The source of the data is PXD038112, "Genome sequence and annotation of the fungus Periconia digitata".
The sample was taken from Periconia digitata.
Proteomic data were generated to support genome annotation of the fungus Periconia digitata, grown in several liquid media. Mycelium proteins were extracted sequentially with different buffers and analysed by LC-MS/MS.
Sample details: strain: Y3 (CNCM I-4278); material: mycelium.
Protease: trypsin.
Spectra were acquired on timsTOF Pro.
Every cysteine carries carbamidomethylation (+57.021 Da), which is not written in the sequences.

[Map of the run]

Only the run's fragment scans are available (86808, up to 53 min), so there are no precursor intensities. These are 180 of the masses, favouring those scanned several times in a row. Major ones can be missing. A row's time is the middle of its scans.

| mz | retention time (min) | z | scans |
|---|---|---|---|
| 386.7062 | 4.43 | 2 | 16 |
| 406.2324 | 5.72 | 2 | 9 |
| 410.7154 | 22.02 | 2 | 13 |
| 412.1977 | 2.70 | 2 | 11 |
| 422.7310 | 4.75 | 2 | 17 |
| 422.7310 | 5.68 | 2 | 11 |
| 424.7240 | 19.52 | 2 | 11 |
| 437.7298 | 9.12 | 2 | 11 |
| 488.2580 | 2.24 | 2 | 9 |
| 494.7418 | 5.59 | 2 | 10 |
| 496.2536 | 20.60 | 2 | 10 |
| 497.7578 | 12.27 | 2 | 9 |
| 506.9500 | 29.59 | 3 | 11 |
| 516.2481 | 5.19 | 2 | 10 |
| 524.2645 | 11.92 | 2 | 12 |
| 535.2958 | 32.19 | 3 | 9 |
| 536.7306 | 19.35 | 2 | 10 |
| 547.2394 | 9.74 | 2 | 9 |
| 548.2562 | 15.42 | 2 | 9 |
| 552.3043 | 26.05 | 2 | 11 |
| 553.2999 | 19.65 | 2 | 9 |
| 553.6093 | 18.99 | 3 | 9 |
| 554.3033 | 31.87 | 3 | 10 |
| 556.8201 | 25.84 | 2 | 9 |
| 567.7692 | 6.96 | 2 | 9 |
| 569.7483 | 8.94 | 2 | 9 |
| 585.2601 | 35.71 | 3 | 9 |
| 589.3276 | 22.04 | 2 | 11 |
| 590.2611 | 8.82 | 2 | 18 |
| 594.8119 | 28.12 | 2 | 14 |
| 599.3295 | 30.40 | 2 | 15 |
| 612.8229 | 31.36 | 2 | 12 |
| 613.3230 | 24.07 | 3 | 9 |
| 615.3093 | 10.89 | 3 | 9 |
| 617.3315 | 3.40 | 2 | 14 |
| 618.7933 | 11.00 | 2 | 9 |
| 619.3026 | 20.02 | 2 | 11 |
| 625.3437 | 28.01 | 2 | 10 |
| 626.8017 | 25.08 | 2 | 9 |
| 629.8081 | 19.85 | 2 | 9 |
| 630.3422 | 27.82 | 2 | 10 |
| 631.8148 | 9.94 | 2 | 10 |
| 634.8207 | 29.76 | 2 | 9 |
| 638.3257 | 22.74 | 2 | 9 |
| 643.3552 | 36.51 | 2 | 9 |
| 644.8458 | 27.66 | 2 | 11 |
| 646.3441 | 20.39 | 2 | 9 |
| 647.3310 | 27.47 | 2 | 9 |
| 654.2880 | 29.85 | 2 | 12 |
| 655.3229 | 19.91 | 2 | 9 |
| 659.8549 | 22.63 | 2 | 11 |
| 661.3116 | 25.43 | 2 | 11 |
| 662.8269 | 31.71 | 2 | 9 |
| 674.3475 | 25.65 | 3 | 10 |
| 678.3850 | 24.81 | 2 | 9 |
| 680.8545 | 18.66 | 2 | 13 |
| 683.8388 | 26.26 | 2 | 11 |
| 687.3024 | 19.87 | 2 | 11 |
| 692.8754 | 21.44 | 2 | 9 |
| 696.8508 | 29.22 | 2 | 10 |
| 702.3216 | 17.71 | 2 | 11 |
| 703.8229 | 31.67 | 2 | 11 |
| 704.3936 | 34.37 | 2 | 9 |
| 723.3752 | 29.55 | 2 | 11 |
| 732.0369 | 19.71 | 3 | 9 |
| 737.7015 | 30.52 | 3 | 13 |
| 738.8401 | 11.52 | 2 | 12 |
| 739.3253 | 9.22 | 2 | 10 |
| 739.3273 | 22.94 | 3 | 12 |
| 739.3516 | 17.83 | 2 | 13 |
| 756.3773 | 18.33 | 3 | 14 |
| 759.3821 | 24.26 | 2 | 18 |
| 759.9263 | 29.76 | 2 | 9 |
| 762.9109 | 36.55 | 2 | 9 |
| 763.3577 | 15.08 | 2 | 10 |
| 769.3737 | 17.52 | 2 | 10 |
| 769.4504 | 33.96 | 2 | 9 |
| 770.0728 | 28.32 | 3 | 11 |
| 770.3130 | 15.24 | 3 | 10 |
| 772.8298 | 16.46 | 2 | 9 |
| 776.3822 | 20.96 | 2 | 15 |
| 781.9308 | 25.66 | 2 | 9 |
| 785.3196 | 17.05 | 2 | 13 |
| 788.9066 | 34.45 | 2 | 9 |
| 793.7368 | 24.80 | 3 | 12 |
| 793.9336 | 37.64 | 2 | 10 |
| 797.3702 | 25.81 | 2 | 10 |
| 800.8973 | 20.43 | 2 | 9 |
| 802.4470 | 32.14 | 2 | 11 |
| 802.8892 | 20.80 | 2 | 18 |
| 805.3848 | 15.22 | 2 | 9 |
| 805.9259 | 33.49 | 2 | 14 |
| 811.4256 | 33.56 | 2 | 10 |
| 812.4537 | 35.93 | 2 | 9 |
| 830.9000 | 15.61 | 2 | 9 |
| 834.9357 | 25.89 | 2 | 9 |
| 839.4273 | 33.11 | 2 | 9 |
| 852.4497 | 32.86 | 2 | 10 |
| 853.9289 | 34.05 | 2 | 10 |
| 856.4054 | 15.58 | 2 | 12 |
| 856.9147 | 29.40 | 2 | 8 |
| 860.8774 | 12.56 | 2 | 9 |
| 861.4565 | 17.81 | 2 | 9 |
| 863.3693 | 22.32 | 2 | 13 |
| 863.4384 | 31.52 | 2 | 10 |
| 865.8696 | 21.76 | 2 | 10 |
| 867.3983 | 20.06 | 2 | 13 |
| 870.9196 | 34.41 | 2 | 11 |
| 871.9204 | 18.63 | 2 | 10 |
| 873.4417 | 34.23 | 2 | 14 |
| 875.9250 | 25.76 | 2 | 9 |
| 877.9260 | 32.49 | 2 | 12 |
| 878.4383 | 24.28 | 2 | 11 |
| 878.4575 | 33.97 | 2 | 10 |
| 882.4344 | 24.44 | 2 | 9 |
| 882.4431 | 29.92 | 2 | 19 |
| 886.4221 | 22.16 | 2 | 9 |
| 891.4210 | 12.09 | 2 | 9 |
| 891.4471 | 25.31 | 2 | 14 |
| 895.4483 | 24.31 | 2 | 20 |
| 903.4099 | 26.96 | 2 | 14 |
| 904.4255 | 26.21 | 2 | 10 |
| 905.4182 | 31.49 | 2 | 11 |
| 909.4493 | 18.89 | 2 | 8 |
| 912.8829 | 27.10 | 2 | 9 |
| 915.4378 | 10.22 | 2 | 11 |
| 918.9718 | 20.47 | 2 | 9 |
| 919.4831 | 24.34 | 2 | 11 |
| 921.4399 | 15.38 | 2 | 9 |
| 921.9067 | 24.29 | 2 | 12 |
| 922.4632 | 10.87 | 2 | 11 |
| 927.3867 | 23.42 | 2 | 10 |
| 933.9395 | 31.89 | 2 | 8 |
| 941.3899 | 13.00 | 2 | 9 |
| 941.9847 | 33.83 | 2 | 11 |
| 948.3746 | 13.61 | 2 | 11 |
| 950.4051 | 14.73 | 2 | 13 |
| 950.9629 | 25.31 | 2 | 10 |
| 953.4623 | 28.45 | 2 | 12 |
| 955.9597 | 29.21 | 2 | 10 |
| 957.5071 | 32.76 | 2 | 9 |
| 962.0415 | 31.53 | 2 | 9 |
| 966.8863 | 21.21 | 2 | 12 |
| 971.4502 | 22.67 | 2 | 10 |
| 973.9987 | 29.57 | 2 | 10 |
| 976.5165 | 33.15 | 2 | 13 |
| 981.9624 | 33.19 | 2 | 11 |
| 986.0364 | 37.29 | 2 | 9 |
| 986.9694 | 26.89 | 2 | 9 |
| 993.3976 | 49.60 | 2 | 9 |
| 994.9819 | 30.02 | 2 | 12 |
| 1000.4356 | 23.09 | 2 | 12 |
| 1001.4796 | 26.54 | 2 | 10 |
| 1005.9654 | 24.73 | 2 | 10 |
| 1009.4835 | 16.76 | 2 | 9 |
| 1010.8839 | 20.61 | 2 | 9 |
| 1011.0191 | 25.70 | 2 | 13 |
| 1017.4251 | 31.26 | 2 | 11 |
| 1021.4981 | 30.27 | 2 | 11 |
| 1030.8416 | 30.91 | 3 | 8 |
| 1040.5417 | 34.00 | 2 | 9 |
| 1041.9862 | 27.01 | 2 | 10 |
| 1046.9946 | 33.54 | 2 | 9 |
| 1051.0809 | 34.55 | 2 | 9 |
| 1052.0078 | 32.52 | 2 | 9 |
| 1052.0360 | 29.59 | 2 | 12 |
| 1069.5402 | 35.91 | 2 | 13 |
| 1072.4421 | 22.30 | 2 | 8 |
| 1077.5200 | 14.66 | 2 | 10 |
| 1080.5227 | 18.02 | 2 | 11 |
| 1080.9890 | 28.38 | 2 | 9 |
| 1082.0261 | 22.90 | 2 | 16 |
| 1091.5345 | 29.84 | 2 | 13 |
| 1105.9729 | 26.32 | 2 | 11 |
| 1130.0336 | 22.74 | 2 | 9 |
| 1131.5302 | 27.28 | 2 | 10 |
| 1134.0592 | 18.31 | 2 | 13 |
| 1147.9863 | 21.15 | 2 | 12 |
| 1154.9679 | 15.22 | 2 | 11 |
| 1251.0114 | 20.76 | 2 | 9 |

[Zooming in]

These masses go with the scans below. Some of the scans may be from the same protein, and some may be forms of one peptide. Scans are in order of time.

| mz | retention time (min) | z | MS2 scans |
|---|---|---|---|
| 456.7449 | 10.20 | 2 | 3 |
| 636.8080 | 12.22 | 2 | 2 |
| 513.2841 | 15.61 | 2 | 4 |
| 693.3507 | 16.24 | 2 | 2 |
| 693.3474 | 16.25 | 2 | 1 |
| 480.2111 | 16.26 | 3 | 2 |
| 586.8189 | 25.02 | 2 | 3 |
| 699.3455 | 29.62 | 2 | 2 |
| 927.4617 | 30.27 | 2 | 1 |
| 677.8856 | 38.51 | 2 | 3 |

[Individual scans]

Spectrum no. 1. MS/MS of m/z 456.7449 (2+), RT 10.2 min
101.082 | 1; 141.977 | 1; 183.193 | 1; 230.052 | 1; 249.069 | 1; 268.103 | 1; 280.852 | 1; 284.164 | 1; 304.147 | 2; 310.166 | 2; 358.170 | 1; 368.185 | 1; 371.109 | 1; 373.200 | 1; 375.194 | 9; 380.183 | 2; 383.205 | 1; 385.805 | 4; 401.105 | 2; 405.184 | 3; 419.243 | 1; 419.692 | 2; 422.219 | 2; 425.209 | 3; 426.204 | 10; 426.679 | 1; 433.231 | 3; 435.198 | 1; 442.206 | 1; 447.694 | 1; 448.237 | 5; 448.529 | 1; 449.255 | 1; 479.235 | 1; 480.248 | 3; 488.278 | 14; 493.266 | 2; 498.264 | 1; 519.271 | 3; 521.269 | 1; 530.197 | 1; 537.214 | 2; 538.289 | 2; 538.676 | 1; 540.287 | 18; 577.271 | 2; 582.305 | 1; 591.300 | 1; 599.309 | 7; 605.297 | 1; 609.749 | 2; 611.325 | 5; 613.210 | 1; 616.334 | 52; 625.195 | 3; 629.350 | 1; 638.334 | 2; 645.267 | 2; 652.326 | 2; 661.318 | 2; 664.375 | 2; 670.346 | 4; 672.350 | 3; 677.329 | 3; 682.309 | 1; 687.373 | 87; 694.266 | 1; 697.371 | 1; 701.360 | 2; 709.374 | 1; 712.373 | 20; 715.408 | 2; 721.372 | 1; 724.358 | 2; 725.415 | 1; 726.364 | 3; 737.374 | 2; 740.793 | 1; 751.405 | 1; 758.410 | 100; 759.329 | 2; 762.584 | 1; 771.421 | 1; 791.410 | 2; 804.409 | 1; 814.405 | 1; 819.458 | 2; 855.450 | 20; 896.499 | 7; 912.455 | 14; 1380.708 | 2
Interpreted peaks: 358.17 -> y3-NH3 | 375.19 -> y3 | 425.21 -> b5 | 448.24 -> parent-NH3(2+) | 488.28 -> y4 | 521.27 -> b6-NH3 | 538.29 -> b6 | 599.31 -> y5-NH3 | 616.33 -> y5 | 670.35 -> y6-NH3 | 687.37 -> y6 | 758.41 -> y7 | 855.45 -> y8
Suggested sequence: GPAAQLAER (confident)

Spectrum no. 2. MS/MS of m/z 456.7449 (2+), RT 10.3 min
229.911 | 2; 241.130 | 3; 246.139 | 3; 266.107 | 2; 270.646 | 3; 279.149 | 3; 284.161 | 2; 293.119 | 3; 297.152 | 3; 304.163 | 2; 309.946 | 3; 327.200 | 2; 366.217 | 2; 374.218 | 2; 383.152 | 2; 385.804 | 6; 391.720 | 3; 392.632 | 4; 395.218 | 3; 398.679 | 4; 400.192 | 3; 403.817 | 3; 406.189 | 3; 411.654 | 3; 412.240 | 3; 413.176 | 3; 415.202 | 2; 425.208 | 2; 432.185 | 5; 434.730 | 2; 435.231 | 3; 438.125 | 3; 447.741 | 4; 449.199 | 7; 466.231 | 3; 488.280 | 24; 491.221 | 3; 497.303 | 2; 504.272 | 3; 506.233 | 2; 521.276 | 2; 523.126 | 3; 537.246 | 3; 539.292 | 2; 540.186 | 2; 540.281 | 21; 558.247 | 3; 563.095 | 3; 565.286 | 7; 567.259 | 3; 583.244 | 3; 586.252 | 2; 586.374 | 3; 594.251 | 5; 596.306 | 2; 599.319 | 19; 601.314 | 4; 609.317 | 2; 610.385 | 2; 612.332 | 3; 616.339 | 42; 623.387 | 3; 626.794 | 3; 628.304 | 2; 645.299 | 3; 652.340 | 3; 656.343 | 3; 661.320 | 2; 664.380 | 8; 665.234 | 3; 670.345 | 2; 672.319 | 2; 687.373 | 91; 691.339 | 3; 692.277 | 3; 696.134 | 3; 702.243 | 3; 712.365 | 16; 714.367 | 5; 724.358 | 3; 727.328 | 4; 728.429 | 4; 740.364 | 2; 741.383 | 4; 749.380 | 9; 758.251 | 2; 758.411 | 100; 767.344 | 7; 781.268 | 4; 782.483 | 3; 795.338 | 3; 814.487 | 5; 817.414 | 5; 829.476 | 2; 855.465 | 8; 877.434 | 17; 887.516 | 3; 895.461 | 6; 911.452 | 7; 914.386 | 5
Same precursor as scan 1 and at about the same time. The peaks in common include that scan's b5, y4, y5, y6, y7 and y8.
Interpreted peaks: 297.15 -> b4 | 304.16 -> y2 | 425.21 -> b5 | 447.74 -> parent-H2O(2+) | 488.28 -> y4 | 521.28 -> b6-NH3 | 599.32 -> y5-NH3 | 616.34 -> y5 | 670.35 -> y6-NH3 | 687.37 -> y6 | 741.38 -> y7-NH3 | 758.41 -> y7 | 855.47 -> y8
Suggested sequence: GPAAQLAER (confident)

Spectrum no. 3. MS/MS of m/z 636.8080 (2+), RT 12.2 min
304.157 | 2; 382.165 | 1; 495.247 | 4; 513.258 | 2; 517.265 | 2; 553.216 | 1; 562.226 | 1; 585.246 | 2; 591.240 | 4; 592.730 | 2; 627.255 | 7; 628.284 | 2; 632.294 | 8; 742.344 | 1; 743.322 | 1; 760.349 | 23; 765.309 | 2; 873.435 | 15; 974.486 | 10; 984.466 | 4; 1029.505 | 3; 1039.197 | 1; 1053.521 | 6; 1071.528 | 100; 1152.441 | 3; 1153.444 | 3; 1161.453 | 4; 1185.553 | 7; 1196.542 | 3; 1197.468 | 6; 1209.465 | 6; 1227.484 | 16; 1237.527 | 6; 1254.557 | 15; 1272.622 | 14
Interpreted peaks: 304.16 -> y2 | 382.17 -> b4-H2O | 495.25 -> b5-H2O | 513.26 -> b5 | 517.27 -> y4 | 628.28 -> parent-NH3(2+) | 632.29 -> y5 | 742.34 -> y6-H2O | 743.32 -> y6-NH3 | 760.35 -> y6 | 873.44 -> y7 | 974.49 -> y8 | 1053.52 -> y9-H2O | 1071.53 -> y9 | 1185.55 -> y10
Suggested sequence: SNPTLQDNVER (confident)

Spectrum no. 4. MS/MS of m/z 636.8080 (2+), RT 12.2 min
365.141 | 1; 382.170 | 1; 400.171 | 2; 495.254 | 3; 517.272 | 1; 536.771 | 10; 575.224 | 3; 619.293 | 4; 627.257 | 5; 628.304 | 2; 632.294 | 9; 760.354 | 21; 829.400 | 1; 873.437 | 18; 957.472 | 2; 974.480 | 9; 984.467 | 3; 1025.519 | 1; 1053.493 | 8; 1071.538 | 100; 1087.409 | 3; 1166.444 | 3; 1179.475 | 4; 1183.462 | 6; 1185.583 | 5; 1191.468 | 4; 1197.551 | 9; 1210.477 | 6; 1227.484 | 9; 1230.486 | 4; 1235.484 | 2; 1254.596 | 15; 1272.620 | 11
Same precursor as scan 3 and at about the same time. The peaks in common include scan 3's y4, y5, y6, y7, y8 and y9.
Interpreted peaks: 382.17 -> b4-H2O | 495.25 -> b5-H2O | 517.27 -> y4 | 628.30 -> parent-NH3(2+) | 632.29 -> y5 | 760.35 -> y6 | 873.44 -> y7 | 957.47 -> y8-NH3 | 974.48 -> y8 | 1071.54 -> y9 | 1185.58 -> y10
Suggested sequence: SNPTLQDNVER (confident)

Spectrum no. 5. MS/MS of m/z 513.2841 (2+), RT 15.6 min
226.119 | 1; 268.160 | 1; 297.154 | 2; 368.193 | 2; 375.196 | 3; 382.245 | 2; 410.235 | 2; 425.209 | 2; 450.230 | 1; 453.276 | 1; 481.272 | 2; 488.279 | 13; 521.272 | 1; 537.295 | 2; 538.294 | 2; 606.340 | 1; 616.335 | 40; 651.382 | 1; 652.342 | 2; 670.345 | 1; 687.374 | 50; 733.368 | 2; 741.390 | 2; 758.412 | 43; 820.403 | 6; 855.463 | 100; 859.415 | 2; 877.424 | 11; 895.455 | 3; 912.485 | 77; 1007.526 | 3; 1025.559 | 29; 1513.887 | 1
Relative to scan 1, the neutral mass is about 113.08 Da heavier. Shared peaks include scan 1's y3, y4, y5, y6, y7 and y8. Moved by the same mass: scan 1's b5 to 538.29 (b6 here), b6 to 651.38 (b7 here).
Interpreted peaks: 226.12 -> internal GPA | 268.16 -> b3 | 297.15 -> internal GPAA | 368.19 -> internal PAAQ | 375.20 -> y3 | 382.25 -> a5 | 410.24 -> b5 | 481.27 -> internal PAAQL | 488.28 -> y4 | 521.27 -> b6-NH3 | 538.29 -> b6 | 616.34 -> y5 | 651.38 -> b7 | 670.35 -> y6-NH3 | 687.37 -> y6 | 741.39 -> y7-NH3 | 758.41 -> y7 | 855.46 -> y8 | 895.46 -> y9-NH3 | 912.49 -> y9
Suggested sequence: IGPAAQLAER (confident)

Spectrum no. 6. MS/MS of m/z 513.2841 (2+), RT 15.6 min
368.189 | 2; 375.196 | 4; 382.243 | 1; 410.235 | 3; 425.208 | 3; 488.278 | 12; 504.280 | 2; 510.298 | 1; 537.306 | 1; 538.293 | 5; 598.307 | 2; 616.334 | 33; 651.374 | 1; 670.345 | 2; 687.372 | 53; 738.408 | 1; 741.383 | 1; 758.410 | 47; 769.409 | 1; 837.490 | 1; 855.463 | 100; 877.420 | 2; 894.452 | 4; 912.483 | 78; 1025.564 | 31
Same precursor as scan 5 and at about the same time. Recurring here: that scan's b7, y3, y4, y5, y6, y7, y8 and y9.
Interpreted peaks: 368.19 -> internal PAAQ | 375.20 -> y3 | 382.24 -> a5 | 410.24 -> b5 | 488.28 -> y4 | 504.28 -> parent-H2O(2+) | 510.30 -> a6 | 538.29 -> b6 | 616.33 -> y5 | 651.37 -> b7 | 670.35 -> y6-NH3 | 687.37 -> y6 | 741.38 -> y7-NH3 | 758.41 -> y7 | 855.46 -> y8 | 912.48 -> y9 | 1025.56 -> parent
Suggested sequence: IGPAAQLAER (confident)

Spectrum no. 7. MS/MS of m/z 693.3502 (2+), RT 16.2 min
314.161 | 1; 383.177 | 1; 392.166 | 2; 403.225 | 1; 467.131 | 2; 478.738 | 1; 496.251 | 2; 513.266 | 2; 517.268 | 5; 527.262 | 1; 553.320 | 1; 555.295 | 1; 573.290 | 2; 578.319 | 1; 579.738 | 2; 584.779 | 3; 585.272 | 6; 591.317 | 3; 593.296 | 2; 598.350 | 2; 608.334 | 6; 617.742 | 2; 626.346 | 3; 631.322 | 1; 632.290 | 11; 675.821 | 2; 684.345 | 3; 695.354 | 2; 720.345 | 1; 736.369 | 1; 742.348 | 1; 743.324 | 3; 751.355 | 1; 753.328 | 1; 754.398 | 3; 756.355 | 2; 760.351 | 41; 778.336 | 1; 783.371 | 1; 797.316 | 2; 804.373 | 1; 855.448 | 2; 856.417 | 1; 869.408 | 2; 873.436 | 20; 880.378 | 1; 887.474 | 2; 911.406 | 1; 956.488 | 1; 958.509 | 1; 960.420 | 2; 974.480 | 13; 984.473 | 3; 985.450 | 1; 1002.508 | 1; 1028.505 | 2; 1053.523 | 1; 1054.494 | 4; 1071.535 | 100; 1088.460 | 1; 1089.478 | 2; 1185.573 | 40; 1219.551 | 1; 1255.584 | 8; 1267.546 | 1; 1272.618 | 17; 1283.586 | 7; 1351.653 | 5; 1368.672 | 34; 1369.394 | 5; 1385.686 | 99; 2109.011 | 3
Against scan 3, this peptide measures about 113.08 Da heavier. The peaks in common include that scan's y4, y5, y6, y7, y8, y9 and y10. Moved by the same mass: that scan's b5 to 626.35 (b6 here).
Interpreted peaks: 403.23 -> y3 | 478.74 -> y8-H2O(2+) | 513.27 -> b5 | 517.27 -> y4 | 527.26 -> y9-H2O(2+) | 584.78 -> y10-NH3(2+) | 593.30 -> y10(2+) | 598.35 -> a6 | 608.33 -> b6-H2O | 626.35 -> b6 | 632.29 -> y5 | 684.35 -> parent-H2O(2+) | 742.35 -> y6-H2O | 743.32 -> y6-NH3 | 754.40 -> b7 | 760.35 -> y6 | 856.42 -> y7-NH3 | 873.44 -> y7 | 974.48 -> y8 | 1053.52 -> y9-H2O | 1054.49 -> y9-NH3 | 1071.54 -> y9 | 1185.57 -> y10 | 1255.58 -> y11-NH3 | 1272.62 -> y11 | 1385.69 -> parent
Suggested sequence: ISNPTLQDNVER (confident)

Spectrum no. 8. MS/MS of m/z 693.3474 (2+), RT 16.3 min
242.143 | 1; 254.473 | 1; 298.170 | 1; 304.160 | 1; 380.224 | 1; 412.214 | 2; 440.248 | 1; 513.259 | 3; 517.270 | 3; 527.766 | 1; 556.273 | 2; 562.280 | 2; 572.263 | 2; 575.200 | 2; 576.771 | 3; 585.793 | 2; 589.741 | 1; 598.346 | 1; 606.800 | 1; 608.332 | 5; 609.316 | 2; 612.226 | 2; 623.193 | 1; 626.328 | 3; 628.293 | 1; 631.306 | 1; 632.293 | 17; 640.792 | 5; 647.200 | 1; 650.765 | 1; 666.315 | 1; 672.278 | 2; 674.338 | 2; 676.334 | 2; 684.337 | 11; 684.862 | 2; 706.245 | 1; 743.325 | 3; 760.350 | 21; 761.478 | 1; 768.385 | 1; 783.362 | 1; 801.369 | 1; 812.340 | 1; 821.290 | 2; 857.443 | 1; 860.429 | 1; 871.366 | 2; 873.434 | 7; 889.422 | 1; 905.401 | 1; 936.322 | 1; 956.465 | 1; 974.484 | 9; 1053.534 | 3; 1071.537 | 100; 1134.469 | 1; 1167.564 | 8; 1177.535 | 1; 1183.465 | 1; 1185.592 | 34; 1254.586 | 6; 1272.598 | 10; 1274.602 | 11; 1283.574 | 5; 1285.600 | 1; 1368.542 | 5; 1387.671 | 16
The same precursor as scan 7 and at about the same time. Shared peaks include scan 7's y4, y5, y6, y7, y8, y9, y10 and y11.
Interpreted peaks: 304.16 -> y2 | 412.21 -> b4 | 440.25 -> internal PTLQ | 513.26 -> b5 | 517.27 -> y4 | 527.77 -> y9-NH3(2+) | 608.33 -> b6-H2O | 609.32 -> b6-NH3 | 628.29 -> y11-NH3(2+) | 632.29 -> y5 | 684.34 -> parent-H2O(2+) | 743.33 -> y6-NH3 | 760.35 -> y6 | 873.43 -> y7 | 956.47 -> y8-H2O | 974.48 -> y8 | 1053.53 -> y9-H2O | 1071.54 -> y9 | 1167.56 -> y10-H2O | 1185.59 -> y10 | 1254.59 -> y11-H2O | 1272.60 -> y11
Suggested sequence: ISNPTLQDNVER (confident)

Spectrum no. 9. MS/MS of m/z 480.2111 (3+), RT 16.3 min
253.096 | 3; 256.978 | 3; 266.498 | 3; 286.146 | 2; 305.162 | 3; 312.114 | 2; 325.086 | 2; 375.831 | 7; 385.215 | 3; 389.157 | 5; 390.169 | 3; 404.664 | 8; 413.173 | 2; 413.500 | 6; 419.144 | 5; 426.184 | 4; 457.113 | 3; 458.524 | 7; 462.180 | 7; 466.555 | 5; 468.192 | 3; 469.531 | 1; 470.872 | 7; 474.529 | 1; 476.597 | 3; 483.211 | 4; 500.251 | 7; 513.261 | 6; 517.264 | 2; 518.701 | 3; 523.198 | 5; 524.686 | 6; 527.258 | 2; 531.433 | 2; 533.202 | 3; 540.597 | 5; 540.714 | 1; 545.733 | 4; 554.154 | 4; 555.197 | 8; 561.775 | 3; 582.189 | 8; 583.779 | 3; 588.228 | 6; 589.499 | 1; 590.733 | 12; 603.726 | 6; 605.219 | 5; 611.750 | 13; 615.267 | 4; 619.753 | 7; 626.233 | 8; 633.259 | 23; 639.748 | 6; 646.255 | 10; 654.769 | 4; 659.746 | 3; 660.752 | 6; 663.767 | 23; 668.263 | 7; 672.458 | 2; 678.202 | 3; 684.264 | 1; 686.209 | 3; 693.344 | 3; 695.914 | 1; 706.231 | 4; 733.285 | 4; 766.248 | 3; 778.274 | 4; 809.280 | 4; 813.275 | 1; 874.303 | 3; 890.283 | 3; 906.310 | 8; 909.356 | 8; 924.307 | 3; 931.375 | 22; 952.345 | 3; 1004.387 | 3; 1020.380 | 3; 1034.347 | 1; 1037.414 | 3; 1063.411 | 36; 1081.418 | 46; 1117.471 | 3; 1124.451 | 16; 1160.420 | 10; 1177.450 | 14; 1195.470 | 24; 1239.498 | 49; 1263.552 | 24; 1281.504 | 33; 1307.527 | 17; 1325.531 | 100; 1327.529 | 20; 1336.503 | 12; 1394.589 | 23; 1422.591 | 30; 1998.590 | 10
Compared with scan 7, this peptide measures about 52.93 Da heavier. Shared peaks include that scan's b5 and y4. Moved by the same mass, divided by the ion's charge: scan 7's y6 to 813.28, y9 to 1124.45, y10(2+) to 619.75, y11 to 1325.53.
Interpreted peaks: 286.15 -> y2-H2O | 385.22 -> y3-H2O | 474.53 -> parent-NH3(3+) | 500.25 -> y4-NH3 | 513.26 -> b5 | 517.26 -> y4 | 619.75 -> y10(2+) | 813.28 -> y6 | 1124.45 -> y9 | 1307.53 -> y11-H2O | 1325.53 -> y11
Suggested sequence: ISNPTLQDNVER, carrying an iron(III) ion in place of three protons (+52.911 Da) at an undetermined site (probable)

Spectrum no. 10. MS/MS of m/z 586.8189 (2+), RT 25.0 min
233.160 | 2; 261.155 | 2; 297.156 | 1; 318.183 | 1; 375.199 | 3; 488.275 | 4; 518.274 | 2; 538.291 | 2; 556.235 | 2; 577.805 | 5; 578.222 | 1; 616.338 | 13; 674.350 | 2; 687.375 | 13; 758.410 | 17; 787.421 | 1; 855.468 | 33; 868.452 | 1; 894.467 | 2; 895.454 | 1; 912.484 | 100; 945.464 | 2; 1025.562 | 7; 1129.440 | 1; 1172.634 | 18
Relative to scan 5, the neutral mass is about 147.07 Da heavier. The peaks in common include scan 5's y3, y4, y5, y6, y7, y8 and y9.
Interpreted peaks: 233.16 -> a2 | 261.16 -> b2 | 297.16 -> internal GPAA | 318.18 -> b3 | 375.20 -> y3 | 488.28 -> y4 | 577.81 -> parent-H2O(2+) | 616.34 -> y5 | 687.38 -> y6 | 758.41 -> y7 | 855.47 -> y8 | 894.47 -> y9-H2O | 895.45 -> y9-NH3 | 912.48 -> y9 | 1025.56 -> y10 | 1172.63 -> parent
Suggested sequence: FIGPAAQLAER (confident)

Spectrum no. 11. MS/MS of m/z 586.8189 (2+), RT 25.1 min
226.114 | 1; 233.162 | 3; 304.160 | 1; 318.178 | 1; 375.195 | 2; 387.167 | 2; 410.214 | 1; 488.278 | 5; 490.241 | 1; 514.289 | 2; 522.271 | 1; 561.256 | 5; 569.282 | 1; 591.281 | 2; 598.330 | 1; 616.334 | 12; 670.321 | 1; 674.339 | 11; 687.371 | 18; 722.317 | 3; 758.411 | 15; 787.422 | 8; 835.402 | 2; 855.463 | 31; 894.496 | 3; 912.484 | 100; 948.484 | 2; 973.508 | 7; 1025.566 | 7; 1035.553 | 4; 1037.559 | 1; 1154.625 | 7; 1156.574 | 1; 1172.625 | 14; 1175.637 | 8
The same precursor as scan 10 and at about the same time. Recurring here: that scan's y3, y4, y5, y6, y7, y8, y9 and y10.
Interpreted peaks: 233.16 -> a2 | 304.16 -> y2 | 318.18 -> b3 | 375.20 -> y3 | 488.28 -> y4 | 598.33 -> y5-H2O | 616.33 -> y5 | 687.37 -> y6 | 758.41 -> y7 | 855.46 -> y8 | 912.48 -> y9 | 1025.57 -> y10 | 1172.63 -> parent
Suggested sequence: FIGPAAQLAER (confident)

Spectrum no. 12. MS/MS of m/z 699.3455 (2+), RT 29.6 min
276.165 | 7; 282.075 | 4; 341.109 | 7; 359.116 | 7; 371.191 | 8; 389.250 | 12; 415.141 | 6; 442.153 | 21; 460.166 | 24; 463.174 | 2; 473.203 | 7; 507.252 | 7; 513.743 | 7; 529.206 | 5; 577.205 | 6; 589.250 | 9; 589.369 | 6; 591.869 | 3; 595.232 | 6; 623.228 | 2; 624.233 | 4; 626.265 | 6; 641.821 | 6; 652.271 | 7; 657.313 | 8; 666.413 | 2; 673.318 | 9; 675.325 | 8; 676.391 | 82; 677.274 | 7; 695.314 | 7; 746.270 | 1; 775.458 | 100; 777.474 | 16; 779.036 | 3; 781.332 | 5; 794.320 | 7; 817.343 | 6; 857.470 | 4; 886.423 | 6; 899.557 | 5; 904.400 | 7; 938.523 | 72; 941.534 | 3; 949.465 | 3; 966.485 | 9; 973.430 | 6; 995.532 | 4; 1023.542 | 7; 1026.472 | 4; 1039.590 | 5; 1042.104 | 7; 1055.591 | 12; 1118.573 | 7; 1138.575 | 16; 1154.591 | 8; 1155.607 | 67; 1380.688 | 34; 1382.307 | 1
Interpreted peaks: 276.17 -> y2 | 341.11 -> b3-H2O | 359.12 -> b3 | 389.25 -> y3 | 442.15 -> b4-H2O | 460.17 -> b4 | 589.37 -> y5 | 595.23 -> a5 | 623.23 -> b5 | 641.82 -> y11(2+) | 676.39 -> y6 | 775.46 -> y7 | 938.52 -> y8 | 1039.59 -> y9 | 1154.59 -> y10
Suggested sequence: DQDTYVSSIITR (confident)

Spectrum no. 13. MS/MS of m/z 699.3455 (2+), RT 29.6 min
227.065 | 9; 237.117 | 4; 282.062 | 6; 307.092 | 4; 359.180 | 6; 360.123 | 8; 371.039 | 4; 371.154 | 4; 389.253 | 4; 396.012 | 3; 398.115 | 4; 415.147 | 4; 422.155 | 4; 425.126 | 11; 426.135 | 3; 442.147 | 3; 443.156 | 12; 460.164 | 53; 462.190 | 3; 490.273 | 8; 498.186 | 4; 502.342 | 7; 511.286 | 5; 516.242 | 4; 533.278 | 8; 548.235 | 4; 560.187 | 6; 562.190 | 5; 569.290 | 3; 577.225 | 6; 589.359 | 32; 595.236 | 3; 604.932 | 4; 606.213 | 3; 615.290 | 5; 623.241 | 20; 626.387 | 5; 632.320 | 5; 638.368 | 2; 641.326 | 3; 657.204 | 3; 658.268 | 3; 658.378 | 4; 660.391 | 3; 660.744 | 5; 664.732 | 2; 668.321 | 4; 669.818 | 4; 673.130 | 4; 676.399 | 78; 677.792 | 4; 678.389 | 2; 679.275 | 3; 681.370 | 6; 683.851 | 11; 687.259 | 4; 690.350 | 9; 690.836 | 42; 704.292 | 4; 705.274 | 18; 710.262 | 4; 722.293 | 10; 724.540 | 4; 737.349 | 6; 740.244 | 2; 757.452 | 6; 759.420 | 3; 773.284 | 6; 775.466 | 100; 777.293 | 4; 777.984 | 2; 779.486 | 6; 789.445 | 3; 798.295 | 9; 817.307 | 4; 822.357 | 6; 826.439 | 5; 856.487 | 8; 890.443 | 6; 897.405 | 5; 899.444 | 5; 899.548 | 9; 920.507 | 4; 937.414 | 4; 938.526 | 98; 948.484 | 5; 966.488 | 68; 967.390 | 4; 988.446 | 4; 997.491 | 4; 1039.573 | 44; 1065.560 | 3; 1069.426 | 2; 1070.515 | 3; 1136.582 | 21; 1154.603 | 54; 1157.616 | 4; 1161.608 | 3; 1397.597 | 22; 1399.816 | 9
Same precursor as scan 12 and at about the same time. Recurring here: that scan's b5, y3, y5, y6, y7, y8, y9 and y10.
Interpreted peaks: 227.07 -> b2-NH3 | 389.25 -> y3 | 460.16 -> b4 | 502.34 -> y4 | 511.29 -> y9-H2O(2+) | 569.29 -> y10-NH3(2+) | 589.36 -> y5 | 595.24 -> a5 | 606.21 -> b5-NH3 | 623.24 -> b5 | 658.38 -> y6-H2O | 676.40 -> y6 | 690.35 -> parent-H2O(2+) | 690.84 -> parent-NH3(2+) | 704.29 -> b6-H2O | 705.27 -> b6-NH3 | 722.29 -> b6 | 757.45 -> y7-H2O | 775.47 -> y7 | 920.51 -> y8-H2O | 938.53 -> y8 | 1039.57 -> y9 | 1136.58 -> y10-H2O | 1154.60 -> y10
Suggested sequence: DQDTYVSSIITR (confident)

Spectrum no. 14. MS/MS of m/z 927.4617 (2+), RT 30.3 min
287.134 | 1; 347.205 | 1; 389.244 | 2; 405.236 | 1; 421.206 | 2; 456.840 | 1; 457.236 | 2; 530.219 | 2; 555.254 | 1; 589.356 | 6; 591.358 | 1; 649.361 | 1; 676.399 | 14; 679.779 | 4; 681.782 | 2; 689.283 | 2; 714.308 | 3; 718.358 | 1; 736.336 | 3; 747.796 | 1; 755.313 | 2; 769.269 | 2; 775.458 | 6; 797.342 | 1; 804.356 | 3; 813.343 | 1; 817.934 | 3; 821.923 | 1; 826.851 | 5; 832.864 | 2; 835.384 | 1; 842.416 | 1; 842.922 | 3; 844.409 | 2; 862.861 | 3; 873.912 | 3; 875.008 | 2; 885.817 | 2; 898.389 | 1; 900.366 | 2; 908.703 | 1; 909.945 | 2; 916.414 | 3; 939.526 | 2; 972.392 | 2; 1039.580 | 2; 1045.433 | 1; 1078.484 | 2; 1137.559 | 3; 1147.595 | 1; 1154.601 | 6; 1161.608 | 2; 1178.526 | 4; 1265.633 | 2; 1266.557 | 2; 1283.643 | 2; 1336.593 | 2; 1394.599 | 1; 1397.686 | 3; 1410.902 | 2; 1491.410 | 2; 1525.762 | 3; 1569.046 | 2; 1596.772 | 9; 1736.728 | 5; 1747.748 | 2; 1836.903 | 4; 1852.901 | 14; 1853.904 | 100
Relative to scan 12, this peptide measures about 456.23 Da heavier. The peaks in common include that scan's y3, y5, y6, y7, y9 and y10. Shifted by that mass: that scan's b4 to 916.41 (b9 here).
Interpreted peaks: 287.13 -> internal SAQ | 389.24 -> y3 | 457.24 -> b5 | 589.36 -> y5 | 676.40 -> y6 | 775.46 -> y7 | 797.34 -> b8-H2O | 842.42 -> y15(2+) | 898.39 -> b9-H2O | 916.41 -> b9 | 1039.58 -> y9 | 1137.56 -> y10-NH3 | 1154.60 -> y10 | 1178.53 -> b11 | 1265.63 -> y11-NH3 | 1397.69 -> y12 | 1525.76 -> y13 | 1596.77 -> y14
Suggested sequence: GISAQDQDTYVSSIITR (confident)

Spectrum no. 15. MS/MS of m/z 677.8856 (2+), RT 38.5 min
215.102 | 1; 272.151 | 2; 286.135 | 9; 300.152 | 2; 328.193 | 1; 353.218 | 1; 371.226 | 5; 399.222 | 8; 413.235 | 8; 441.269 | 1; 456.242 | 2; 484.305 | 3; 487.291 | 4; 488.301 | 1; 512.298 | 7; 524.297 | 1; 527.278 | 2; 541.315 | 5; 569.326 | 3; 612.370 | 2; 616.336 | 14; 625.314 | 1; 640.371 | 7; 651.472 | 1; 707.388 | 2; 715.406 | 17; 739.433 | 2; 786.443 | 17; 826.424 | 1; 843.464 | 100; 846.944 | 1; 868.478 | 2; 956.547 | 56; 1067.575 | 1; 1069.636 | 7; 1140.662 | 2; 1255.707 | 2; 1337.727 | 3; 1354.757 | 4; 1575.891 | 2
Interpreted peaks: 215.10 -> b2 | 286.14 -> b3 | 300.15 -> internal DAL | 371.23 -> a4 | 399.22 -> b4 | 413.24 -> y8-H2O(2+) | 487.29 -> y4 | 512.30 -> b5 | 569.33 -> b6 | 612.37 -> a7 | 616.34 -> y5 | 640.37 -> b7 | 715.41 -> y6 | 739.43 -> b8 | 786.44 -> y7 | 843.46 -> y8 | 868.48 -> b9 | 956.55 -> y9 | 1067.58 -> b11 | 1069.64 -> y10 | 1140.66 -> y11 | 1255.71 -> y12 | 1354.76 -> parent
Suggested sequence: VDALLGAVEQALR (confident)

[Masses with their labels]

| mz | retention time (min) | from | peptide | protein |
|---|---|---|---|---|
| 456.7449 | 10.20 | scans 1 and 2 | GPAAQLAER | Mannitol-1-phosphate 5-dehydrogenase (A0A9W4XR37) |
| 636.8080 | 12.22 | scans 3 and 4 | SNPTLQDNVER | Mannitol-1-phosphate 5-dehydrogenase (A0A9W4XR37) |
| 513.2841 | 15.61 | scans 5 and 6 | IGPAAQLAER | Mannitol-1-phosphate 5-dehydrogenase (A0A9W4XR37) |
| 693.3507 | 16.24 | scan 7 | ISNPTLQDNVER | Mannitol-1-phosphate 5-dehydrogenase (A0A9W4XR37) |
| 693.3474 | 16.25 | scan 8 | ISNPTLQDNVER | Mannitol-1-phosphate 5-dehydrogenase (A0A9W4XR37) |
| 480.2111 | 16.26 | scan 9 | ISNPTLQDNVER with an iron(III) ion in place of three protons (+52.911 Da); the site is not settled | Mannitol-1-phosphate 5-dehydrogenase (A0A9W4XR37) |
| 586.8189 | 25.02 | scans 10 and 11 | FIGPAAQLAER | Mannitol-1-phosphate 5-dehydrogenase (A0A9W4XR37) |
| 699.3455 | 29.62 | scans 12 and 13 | DQDTYVSSIITR | Mannitol-1-phosphate 5-dehydrogenase (A0A9W4XR37) |
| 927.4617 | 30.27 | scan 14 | GISAQDQDTYVSSIITR | Mannitol-1-phosphate 5-dehydrogenase (A0A9W4XR37) |
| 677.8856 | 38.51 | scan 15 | VDALLGAVEQALR | Mannitol-1-phosphate 5-dehydrogenase (A0A9W4XR37) |

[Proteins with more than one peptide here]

- Scans 1, 2, 3, 4, 5, 6, 7, 8, 9, 10, 11, 12, 13, 14 and 15: 8 peptides of Mannitol-1-phosphate 5-dehydrogenase (PDIGIT_LOCUS10693, A0A9W4XR37). These scans cover residues 268-296, 311-321 and 325-337 of its 389 residues.